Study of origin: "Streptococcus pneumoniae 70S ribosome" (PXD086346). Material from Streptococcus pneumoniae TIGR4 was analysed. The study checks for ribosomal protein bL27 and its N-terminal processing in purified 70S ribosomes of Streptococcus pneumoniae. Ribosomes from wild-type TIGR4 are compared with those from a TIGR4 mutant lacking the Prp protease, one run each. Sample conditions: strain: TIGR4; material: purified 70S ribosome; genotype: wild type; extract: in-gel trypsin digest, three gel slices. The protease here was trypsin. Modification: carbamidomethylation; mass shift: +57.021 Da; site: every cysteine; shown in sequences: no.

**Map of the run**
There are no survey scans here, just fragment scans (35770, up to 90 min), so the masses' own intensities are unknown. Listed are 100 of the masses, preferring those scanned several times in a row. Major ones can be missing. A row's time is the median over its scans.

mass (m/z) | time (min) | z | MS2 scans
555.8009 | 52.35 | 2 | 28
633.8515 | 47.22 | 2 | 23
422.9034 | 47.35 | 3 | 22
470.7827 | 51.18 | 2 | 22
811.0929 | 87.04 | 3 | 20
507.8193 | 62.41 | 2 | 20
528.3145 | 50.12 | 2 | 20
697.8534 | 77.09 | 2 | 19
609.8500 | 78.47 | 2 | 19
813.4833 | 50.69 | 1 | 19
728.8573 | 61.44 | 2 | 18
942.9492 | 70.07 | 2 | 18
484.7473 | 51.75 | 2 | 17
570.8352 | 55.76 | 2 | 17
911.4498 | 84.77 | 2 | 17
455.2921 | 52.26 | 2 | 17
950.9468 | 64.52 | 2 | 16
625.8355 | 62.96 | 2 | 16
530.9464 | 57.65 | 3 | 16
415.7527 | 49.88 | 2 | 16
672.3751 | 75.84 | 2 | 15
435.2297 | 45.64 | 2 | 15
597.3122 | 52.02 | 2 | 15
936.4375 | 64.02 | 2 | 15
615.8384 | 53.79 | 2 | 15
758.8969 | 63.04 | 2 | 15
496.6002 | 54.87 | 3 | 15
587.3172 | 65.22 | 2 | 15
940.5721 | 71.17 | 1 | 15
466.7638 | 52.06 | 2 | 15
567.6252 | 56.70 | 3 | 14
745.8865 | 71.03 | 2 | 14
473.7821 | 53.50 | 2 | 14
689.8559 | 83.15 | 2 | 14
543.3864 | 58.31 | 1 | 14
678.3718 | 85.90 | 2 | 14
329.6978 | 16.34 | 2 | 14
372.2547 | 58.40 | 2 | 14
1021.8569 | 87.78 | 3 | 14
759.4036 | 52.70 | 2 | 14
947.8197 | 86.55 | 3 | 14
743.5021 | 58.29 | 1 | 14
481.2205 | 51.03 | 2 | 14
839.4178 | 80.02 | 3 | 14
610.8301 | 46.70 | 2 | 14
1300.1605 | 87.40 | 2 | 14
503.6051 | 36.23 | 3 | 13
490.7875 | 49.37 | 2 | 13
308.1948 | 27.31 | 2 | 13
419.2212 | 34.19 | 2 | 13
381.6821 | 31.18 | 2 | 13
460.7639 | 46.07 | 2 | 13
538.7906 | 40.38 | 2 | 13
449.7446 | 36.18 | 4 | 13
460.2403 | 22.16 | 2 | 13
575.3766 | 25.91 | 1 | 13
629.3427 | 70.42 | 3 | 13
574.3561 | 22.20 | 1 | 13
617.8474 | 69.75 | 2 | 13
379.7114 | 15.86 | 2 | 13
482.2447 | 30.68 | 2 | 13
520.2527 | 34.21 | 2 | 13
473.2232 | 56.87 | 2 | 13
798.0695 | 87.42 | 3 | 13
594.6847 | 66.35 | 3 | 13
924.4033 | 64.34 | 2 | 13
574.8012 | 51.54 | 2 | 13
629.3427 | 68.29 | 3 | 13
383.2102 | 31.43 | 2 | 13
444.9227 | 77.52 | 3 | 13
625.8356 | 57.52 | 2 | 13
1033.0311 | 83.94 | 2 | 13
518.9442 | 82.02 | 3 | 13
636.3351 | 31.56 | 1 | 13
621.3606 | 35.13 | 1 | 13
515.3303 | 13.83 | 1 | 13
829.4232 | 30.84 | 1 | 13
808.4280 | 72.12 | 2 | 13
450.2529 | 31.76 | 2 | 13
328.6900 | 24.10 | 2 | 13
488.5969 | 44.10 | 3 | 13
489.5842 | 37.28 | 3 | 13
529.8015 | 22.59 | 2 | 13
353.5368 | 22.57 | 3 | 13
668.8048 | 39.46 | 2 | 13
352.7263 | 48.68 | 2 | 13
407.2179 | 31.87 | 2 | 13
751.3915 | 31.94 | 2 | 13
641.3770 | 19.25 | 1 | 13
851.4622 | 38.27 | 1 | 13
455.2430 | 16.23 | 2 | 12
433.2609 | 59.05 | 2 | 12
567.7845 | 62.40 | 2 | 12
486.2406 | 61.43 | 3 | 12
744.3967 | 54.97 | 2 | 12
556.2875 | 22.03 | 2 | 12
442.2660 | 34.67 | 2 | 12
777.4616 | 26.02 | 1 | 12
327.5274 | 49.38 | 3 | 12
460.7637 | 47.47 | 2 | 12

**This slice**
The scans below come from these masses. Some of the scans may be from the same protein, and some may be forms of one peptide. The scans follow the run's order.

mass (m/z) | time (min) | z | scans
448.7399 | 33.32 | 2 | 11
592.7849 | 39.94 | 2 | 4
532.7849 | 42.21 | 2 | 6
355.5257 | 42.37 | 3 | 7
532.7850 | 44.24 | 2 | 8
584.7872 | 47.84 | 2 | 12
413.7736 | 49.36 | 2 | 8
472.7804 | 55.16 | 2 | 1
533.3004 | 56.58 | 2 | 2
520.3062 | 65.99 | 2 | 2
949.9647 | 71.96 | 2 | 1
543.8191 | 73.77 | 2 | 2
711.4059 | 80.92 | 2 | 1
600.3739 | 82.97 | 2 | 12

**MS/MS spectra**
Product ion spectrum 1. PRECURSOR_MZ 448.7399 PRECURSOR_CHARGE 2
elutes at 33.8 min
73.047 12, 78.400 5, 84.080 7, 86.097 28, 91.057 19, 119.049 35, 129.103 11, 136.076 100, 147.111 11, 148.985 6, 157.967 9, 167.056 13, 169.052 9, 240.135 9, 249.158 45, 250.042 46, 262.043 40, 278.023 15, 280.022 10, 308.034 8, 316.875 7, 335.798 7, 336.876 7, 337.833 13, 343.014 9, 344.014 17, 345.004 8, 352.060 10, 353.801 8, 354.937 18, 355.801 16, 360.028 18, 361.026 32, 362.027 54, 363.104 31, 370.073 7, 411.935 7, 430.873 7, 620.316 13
Fragment assignments: none made
Plausible peptides: unidentified

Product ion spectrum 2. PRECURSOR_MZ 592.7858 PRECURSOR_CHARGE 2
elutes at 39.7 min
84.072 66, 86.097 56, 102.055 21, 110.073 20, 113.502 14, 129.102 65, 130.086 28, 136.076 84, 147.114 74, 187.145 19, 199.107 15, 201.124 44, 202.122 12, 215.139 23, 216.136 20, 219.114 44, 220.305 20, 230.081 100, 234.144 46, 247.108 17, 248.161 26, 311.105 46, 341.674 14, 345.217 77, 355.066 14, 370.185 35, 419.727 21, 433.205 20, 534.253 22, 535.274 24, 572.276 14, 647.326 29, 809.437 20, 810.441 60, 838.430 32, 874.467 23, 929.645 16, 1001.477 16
Fragment assignments: 86.10 is imm. L/I; 129.10 is y1-H2O+; 130.09 is y1-NH3+; 136.08 is imm. Y; 147.11 is y1+; 247.11 is b2-CH4SO+; 311.11 is b2+; 433.21 is y4+; 534.25 is y5+; 647.33 is y6+; 874.47 is y8+
Plausible peptides:
* YM(+15.99)VQLTGNDK (confident)
From: Ascorbate-specific PTS system EIIC component (SP_2129, A0A0H2USF7)

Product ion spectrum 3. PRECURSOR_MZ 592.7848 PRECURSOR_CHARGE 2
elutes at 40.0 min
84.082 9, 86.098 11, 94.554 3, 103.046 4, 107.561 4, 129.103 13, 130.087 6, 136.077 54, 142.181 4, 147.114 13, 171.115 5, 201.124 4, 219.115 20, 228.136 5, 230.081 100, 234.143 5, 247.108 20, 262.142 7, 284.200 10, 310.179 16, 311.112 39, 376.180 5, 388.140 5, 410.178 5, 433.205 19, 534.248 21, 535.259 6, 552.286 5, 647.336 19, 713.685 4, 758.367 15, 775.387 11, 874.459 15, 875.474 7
The same precursor as scan 2 and at about the same time. Recurring here: that scan's b2+, y1+, y4+, y5+, y6+ and y8+.
Fragment assignments: 84.08 is imm. K-NH3; 86.10 is imm. L/I; 129.10 is y1-H2O+; 130.09 is y1-NH3+; 136.08 is imm. Y; 147.11 is y1+; 228.14 is int(VQ); 247.11 is b2-CH4SO+; 262.14 is y2+; 311.11 is b2+; 376.18 is y3+; 410.18 is b3+; 433.21 is y4+; 534.25 is y5+; 647.34 is y6+; 758.37 is y7-NH3+; 775.39 is y7+; 874.46 is y8+
Plausible peptides:
* YM(+15.99)VQLTGNDK (confident)
From: Ascorbate-specific PTS system EIIC component (SP_2129, A0A0H2USF7)

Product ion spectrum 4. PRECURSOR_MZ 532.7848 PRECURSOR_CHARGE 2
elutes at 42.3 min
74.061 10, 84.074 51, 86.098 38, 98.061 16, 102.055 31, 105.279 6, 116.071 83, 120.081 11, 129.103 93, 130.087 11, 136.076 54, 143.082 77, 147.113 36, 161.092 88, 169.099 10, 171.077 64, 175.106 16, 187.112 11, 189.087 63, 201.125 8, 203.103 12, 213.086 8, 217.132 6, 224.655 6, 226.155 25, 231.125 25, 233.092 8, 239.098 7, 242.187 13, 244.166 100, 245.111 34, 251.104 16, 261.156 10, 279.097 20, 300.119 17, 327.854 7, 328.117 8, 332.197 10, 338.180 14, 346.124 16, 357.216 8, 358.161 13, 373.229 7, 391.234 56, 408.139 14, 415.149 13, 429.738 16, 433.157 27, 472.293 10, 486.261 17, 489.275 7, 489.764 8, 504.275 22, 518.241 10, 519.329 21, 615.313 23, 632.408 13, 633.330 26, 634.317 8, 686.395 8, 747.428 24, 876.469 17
Fragment assignments: 74.06 is imm. T; 86.10 is imm. L/I; 102.06 is imm. E; 120.08 is imm. F; 129.10 is y1-H2O+; 130.09 is y1-NH3+; 147.11 is y1+; 161.09 is a2+; 171.08 is b2-H2O+; 189.09 is b2+; 226.16 is y2-H2O+; 242.19 is int(IK); 244.17 is y2+; 300.12 is b3-H2O+; 328.12 is int(TED-H2O); 346.12 is int(TED); 357.22 is int(DIK); 358.16 is int(EDI); 391.23 is y3+; 415.15 is b4-H2O+; 429.74 is y7-H2O++; 433.16 is b4+; 489.28 is y8++; 519.33 is y4+; 632.41 is y5+; 747.43 is y6+; 876.47 is y7+
Plausible peptides:
* STEDIKFPK (confident)
From: Ascorbate-specific PTS system EIIC component (SP_2129, A0A0H2USF7)

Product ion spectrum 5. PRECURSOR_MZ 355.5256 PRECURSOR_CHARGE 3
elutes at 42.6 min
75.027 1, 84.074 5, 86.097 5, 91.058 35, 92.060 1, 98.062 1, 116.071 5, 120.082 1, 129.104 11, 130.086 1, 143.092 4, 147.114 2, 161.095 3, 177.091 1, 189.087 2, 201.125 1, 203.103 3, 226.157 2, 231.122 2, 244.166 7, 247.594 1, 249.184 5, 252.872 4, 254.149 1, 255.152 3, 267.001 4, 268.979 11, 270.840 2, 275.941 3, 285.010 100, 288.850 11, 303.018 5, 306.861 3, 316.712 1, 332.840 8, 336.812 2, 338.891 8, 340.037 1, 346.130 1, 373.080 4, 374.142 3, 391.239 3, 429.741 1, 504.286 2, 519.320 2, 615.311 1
The same neutral mass as scan 4, in a different charge state and at about the same time. The peaks in common include that scan's b2+, y1+, y2+, y3+ and y4+.
Fragment assignments: 86.10 is imm. L/I; 120.08 is imm. F; 129.10 is y1-H2O+; 130.09 is y1-NH3+; 147.11 is y1+; 161.10 is a2+; 189.09 is b2+; 226.16 is y2-H2O+; 244.17 is y2+; 316.71 is y5++; 391.24 is y3+; 429.74 is y7-H2O++; 519.32 is y4+
Plausible peptides:
* STEDIKFPK (probable)
From: Ascorbate-specific PTS system EIIC component (SP_2129, A0A0H2USF7)

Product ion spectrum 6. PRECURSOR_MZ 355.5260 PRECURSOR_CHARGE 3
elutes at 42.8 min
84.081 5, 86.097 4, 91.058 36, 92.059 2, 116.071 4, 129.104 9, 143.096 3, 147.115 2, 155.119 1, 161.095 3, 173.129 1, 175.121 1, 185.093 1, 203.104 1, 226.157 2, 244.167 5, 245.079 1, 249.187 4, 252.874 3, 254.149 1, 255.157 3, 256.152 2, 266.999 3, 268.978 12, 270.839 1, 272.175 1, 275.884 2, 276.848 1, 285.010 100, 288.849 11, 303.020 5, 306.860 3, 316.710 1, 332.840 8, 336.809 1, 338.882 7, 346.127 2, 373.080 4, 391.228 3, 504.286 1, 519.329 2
Same neutral mass as scan 4, at another charge and at about the same time. The peaks in common include scan 4's y1+, y2+, y3+ and y4+.
Fragment assignments: 84.08 is imm. K-NH3; 86.10 is imm. L/I; 129.10 is y1-H2O+; 147.12 is y1+; 161.10 is a2+; 244.17 is y2+; 316.71 is y5++; 391.23 is y3+; 519.33 is y4+
Plausible peptides:
* STEDIKFPK (probable)
From: Ascorbate-specific PTS system EIIC component (SP_2129, A0A0H2USF7)

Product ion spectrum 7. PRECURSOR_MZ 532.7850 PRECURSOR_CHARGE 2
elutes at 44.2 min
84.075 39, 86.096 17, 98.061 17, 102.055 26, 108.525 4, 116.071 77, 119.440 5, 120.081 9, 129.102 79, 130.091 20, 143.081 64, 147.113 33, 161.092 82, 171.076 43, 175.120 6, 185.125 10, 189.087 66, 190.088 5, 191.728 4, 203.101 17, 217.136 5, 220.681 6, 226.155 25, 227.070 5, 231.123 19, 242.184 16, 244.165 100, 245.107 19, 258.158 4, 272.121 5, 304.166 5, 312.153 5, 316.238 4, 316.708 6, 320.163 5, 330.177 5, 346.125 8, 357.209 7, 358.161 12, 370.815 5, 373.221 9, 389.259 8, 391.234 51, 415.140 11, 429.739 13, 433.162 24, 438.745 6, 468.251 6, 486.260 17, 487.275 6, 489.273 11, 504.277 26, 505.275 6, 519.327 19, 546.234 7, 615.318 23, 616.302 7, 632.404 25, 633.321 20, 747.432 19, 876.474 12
The same precursor as scan 4, but 2 min later. Recurring here: that scan's y1+, y2+, y3+, y4+, y5+, y6+, y7+ and y8++.
Fragment assignments: 86.10 is imm. L/I; 102.06 is imm. E; 120.08 is imm. F; 129.10 is y1-H2O+; 147.11 is y1+; 161.09 is a2+; 171.08 is b2-H2O+; 189.09 is b2+; 190.09 is b2+ isotope; 226.16 is y2-H2O+; 242.18 is int(IK); 244.17 is y2+; 316.71 is y5++; 346.13 is int(TED); 358.16 is int(EDI); 373.22 is y3-H2O+; 391.23 is y3+; 415.14 is b4-H2O+; 429.74 is y7-H2O++; 433.16 is b4+; 438.75 is y7++; 489.27 is y8++; 504.28 is int(DIKF); 519.33 is y4+; 546.23 is b5+; 632.40 is y5+; 747.43 is y6+; 876.47 is y7+
Plausible peptides:
* STEDIKFPK (confident)
From: Ascorbate-specific PTS system EIIC component (SP_2129, A0A0H2USF7)

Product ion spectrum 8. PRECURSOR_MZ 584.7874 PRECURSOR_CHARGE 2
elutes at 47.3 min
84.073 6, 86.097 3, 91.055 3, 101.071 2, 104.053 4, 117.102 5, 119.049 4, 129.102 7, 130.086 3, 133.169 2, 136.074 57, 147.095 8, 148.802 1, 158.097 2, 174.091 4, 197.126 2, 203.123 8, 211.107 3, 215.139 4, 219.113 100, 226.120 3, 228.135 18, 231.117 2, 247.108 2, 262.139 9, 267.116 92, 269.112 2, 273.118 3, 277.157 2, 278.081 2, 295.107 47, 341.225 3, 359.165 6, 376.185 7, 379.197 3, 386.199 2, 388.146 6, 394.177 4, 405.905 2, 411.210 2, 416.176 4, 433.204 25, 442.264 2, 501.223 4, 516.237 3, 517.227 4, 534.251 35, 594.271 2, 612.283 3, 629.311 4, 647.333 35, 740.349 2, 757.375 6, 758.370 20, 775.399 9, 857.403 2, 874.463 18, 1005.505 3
Against scan 3, the neutral mass is about 15.99 Da lighter. The peaks in common include that scan's y2+, y3+, y4+, y5+, y6+, y7+ and y8+. Moved by the same mass: scan 3's b3+ to 394.18.
Fragment assignments: 86.10 is imm. L/I; 101.07 is imm. Q; 104.05 is imm. M; 129.10 is y1-H2O+; 130.09 is y1-NH3+; 136.07 is imm. Y; 197.13 is int(LT-H2O); 203.12 is int(MV-CO); 215.14 is int(LT); 228.14 is int(VQ); 231.12 is int(MV); 262.14 is y2+; 267.12 is a2+; 273.12 is int(TGN); 295.11 is b2+; 376.19 is y3+; 379.20 is y7-H2O++; 388.15 is int(TGND); 394.18 is b3+; 416.18 is y4-NH3+; 433.20 is y4+; 442.26 is int(VQLT); 516.24 is y5-H2O+; 517.23 is y5-NH3+; 534.25 is y5+; 647.33 is y6+; 757.38 is y7-H2O+; 758.37 is y7-NH3+; 775.40 is y7+; 874.46 is y8+; 1005.51 is y9+
Plausible peptides:
* YMVQLTGNDK (confident)
From: Ascorbate-specific PTS system EIIC component (SP_2129, A0A0H2USF7)

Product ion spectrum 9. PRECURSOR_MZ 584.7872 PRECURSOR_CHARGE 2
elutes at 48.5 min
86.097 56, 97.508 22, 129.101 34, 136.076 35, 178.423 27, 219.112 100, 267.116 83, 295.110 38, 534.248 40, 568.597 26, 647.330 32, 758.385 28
The same precursor as scan 8. The peaks in common include scan 8's b2+, y5+ and y6+.
Fragment assignments: 86.10 is imm. L/I; 129.10 is y1-H2O+; 136.08 is imm. Y; 267.12 is a2+; 295.11 is b2+; 534.25 is y5+; 647.33 is y6+
Plausible peptides:
* YMVQLTGNDK (probable)
From: Ascorbate-specific PTS system EIIC component (SP_2129, A0A0H2USF7)

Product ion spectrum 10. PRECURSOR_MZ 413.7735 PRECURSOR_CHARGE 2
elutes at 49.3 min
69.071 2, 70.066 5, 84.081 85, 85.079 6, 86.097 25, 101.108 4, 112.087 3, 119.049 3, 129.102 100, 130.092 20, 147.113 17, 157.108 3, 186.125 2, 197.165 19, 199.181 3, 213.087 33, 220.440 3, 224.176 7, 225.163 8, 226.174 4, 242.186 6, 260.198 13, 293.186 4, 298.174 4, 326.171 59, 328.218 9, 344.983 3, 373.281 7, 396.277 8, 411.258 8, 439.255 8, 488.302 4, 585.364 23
Fragment assignments: 70.07 is imm. P; 84.08 is imm. K-NH3; 86.10 is imm. L/I; 101.11 is a1+; 129.10 is y1-H2O+; 147.11 is y1+; 224.18 is b2-H2O+; 225.16 is b2-NH3+; 242.19 is b2+; 260.20 is y2+; 293.19 is y5++; 326.17 is int(LPD); 373.28 is y3+; 439.26 is int(LPDI); 488.30 is y4+; 585.36 is y5+
Plausible peptides:
* KLPDIIK (confident)
From: Ascorbate-specific PTS system EIIC component (SP_2129, A0A0H2USF7)

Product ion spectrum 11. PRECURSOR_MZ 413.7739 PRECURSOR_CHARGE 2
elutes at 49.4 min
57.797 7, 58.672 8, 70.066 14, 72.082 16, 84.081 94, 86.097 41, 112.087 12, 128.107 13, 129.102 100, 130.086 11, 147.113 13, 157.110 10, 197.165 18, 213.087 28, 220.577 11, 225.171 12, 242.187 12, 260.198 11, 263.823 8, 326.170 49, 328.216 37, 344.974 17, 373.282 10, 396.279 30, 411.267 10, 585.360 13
The same precursor as scan 10 and at about the same time. Shared peaks include that scan's b2+, y1+, y2+, y3+ and y5+.
Fragment assignments: 70.07 is imm. P; 84.08 is imm. K-NH3; 86.10 is imm. L/I; 129.10 is y1-H2O+; 130.09 is y1-NH3+; 147.11 is y1+; 242.19 is b2+; 260.20 is y2+; 326.17 is int(LPD); 373.28 is y3+; 585.36 is y5+
Plausible peptides:
* KLPDIIK (confident)
From: Ascorbate-specific PTS system EIIC component (SP_2129, A0A0H2USF7)

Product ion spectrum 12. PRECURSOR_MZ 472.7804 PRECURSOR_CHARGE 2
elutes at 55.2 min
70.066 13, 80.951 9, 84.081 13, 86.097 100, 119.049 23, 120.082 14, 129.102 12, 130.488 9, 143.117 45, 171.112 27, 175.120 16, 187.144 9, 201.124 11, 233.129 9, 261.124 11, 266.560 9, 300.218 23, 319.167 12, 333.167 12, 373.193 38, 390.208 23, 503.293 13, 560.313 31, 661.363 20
Fragment assignments: 86.10 is imm. L/I; 143.12 is a2+; 171.11 is b2+; 175.12 is y1+; 319.17 is y3+; 390.21 is y4+; 503.29 is y5+; 560.31 is y6+; 661.36 is y7+
Plausible peptides:
* GILTGIASGR (confident)
From: peptidylprolyl isomerase (SP_1538, A0A0H2UR36)

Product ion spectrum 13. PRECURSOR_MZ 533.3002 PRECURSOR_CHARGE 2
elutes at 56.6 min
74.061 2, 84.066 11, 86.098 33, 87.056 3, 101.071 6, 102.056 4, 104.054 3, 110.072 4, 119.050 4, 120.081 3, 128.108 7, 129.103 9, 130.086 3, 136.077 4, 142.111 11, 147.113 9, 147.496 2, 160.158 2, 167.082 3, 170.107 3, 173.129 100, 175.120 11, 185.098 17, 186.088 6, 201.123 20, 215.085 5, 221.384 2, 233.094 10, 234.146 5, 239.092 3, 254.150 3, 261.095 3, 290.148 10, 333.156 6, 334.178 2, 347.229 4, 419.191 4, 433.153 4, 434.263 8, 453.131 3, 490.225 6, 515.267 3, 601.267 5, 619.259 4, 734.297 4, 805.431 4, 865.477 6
Fragment assignments: 74.06 is a1+; 86.10 is imm. L/I; 87.06 is imm. N; 120.08 is imm. F; 129.10 is y1-H2O+; 130.09 is y1-NH3+; 147.11 is y1+; 173.13 is a2+; 186.09 is int(AN); 201.12 is b2+; 234.15 is y2+; 254.15 is b3-H2O+; 333.16 is int(ANF); 334.18 is int(FVS); 347.23 is y3+; 434.26 is y4+; 515.27 is b5-H2O+; 865.48 is y8+
Plausible peptides:
* TVANFVSLSK (confident)
From: peptidylprolyl isomerase (SP_1538, A0A0H2UR36)

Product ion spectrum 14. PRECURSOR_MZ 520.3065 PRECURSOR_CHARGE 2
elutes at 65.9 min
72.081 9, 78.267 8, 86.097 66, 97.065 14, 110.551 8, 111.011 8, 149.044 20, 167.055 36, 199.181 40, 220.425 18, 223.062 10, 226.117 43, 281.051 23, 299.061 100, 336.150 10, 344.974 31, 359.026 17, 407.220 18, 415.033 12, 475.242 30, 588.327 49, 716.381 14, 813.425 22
Fragment assignments: 86.10 is imm. L/I; 199.18 is a2+; 407.22 is y7++; 475.24 is y4+; 588.33 is y5+; 716.38 is y6+; 813.43 is y7+
Plausible peptides:
* LIPQLGWGR (confident)
From: Potassium uptake protein, Trk family (SP_0078, A0A0H2UMW5)

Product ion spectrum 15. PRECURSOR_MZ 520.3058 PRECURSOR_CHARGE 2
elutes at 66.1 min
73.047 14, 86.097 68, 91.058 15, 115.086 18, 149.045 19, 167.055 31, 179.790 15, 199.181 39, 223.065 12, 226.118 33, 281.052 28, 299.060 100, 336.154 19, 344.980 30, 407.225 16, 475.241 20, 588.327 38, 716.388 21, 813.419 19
The same precursor as scan 14 and at about the same time. Recurring here: scan 14's y4+, y5+, y6+ and y7++.
Fragment assignments: 86.10 is imm. L/I; 199.18 is a2+; 407.23 is y7++; 475.24 is y4+; 588.33 is y5+; 716.39 is y6+
Plausible peptides:
* LIPQLGWGR (confident)
From: Potassium uptake protein, Trk family (SP_0078, A0A0H2UMW5)

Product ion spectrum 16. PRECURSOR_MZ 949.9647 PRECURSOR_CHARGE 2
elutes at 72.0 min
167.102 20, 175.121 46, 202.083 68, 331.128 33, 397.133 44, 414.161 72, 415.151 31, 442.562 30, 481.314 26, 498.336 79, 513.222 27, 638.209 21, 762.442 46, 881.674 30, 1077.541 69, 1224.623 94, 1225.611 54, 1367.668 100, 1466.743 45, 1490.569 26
Fragment assignments: 175.12 is y1+; 414.16 is b4-H2O+; 415.15 is b4-NH3+; 513.22 is b5-H2O+; 762.44 is y6+; 1367.67 is y11+; 1466.74 is y12+
Plausible peptides:
* QSESVDFDDLIM(+15.99)LTLR isolated at M+1 (probable)
From: ATP-dependent DNA helicase (pcrA, A0A0H2UPX1)

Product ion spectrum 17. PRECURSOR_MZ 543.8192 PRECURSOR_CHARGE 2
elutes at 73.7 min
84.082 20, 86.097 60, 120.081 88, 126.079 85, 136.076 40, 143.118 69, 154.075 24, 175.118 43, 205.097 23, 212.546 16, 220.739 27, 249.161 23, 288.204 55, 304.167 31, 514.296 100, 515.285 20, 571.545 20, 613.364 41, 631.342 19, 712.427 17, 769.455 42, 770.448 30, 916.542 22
Fragment assignments: 86.10 is imm. L/I; 120.08 is imm. F; 143.12 is a2+; 175.12 is y1+; 205.10 is int(FG); 288.20 is y2+; 304.17 is int(FGV); 514.30 is y4+; 613.36 is y5+; 712.43 is y6+; 769.46 is y7+
Plausible peptides:
* GIFGVVPEIR (confident)
From: peptidylprolyl isomerase (SP_1538, A0A0H2UR36)

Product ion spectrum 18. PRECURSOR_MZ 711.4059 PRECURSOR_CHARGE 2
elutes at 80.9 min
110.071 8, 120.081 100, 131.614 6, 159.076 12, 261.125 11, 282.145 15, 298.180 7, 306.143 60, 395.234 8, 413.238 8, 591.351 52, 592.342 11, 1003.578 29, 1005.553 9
Fragment assignments: 120.08 is imm. F; 159.08 is b2+; 306.14 is b3+; 413.24 is int(IPTT); 591.35 is y5+; 1003.58 is y9+
Plausible peptides:
* TGFIPTTIPTVFK (probable)
From: peptidylprolyl isomerase (SP_1538, A0A0H2UR36)

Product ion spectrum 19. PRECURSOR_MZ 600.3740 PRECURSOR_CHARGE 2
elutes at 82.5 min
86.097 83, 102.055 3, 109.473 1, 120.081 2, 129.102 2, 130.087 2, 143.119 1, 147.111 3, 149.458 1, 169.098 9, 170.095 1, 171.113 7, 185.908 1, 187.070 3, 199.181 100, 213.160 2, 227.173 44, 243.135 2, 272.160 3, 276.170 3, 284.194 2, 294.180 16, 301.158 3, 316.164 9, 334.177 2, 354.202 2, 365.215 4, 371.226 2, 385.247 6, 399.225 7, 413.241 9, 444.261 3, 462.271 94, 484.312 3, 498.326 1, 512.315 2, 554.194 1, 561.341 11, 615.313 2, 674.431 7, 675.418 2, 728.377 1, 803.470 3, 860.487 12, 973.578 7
Fragment assignments: 86.10 is imm. L/I; 102.06 is imm. E; 120.08 is imm. F; 129.10 is y1-H2O+; 130.09 is y1-NH3+; 143.12 is int(LG-CO); 147.11 is y1+; 169.10 is int(PA); 171.11 is int(LG); 187.07 is int(GE); 199.18 is a2+; 213.16 is int(IV); 227.17 is b2+; 243.14 is int(EI); 276.17 is y2-H2O+; 284.19 is int(ILG); 294.18 is y2+; 316.16 is int(PAF); 365.22 is y3+; 399.23 is int(GEIV); 413.24 is int(ILGE); 444.26 is y4-H2O+; 462.27 is y4+; 561.34 is y5+; 674.43 is y6+; 803.47 is y7+; 860.49 is y8+; 973.58 is y9+
Plausible peptides:
* LILGEIVPAFK (confident)
From: Ascorbate-specific PTS system EIIC component (SP_2129, A0A0H2USF7)

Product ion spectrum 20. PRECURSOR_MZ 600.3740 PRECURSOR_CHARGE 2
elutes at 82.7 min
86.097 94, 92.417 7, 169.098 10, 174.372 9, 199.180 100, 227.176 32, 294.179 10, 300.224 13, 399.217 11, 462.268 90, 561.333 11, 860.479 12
Same precursor as scan 19 and at about the same time. Recurring here: scan 19's b2+, y2+, y4+, y5+ and y8+.
Fragment assignments: 86.10 is imm. L/I; 169.10 is int(PA); 199.18 is a2+; 227.18 is b2+; 294.18 is y2+; 462.27 is y4+; 561.33 is y5+; 860.48 is y8+
Plausible peptides:
* LILGEIVPAFK (confident)
From: Ascorbate-specific PTS system EIIC component (SP_2129, A0A0H2USF7)

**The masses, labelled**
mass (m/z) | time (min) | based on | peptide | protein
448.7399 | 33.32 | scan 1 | no label | -
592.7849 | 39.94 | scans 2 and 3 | YM(+15.99)VQLTGNDK | Ascorbate-specific PTS system EIIC component (A0A0H2USF7)
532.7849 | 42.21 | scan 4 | STEDIKFPK | Ascorbate-specific PTS system EIIC component (A0A0H2USF7)
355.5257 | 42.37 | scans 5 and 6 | STEDIKFPK | Ascorbate-specific PTS system EIIC component (A0A0H2USF7)
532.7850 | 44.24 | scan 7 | STEDIKFPK | Ascorbate-specific PTS system EIIC component (A0A0H2USF7)
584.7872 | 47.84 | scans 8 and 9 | YMVQLTGNDK | Ascorbate-specific PTS system EIIC component (A0A0H2USF7)
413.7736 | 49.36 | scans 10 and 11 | KLPDIIK | Ascorbate-specific PTS system EIIC component (A0A0H2USF7)
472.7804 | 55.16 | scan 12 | GILTGIASGR | peptidylprolyl isomerase (A0A0H2UR36)
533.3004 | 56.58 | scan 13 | TVANFVSLSK | peptidylprolyl isomerase (A0A0H2UR36)
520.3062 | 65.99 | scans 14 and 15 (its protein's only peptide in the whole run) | LIPQLGWGR | Potassium uptake protein, Trk family (A0A0H2UMW5) (rests on one peptide)
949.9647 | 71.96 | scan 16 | QSESVDFDDLIM(+15.99)LTLR isolated at M+1 | pcrA
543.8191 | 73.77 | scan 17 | GIFGVVPEIR | peptidylprolyl isomerase (A0A0H2UR36)
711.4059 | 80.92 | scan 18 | TGFIPTTIPTVFK | peptidylprolyl isomerase (A0A0H2UR36)
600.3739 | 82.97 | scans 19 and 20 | LILGEIVPAFK | Ascorbate-specific PTS system EIIC component (A0A0H2USF7)

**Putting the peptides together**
- Scans 2, 3, 4, 5, 6, 7, 8, 9, 10, 11, 19 and 20: 4 peptides of Ascorbate-specific PTS system EIIC component (SP_2129, A0A0H2USF7). These scans cover residues 30-36, 167-176, 203-211 and 277-287 of its 448 residues.
- Scans 12, 13, 17 and 18: 4 peptides of peptidylprolyl isomerase (SP_1538, A0A0H2UR36). These scans cover residues 28-40, 46-65 and 307-316 of its 466 residues.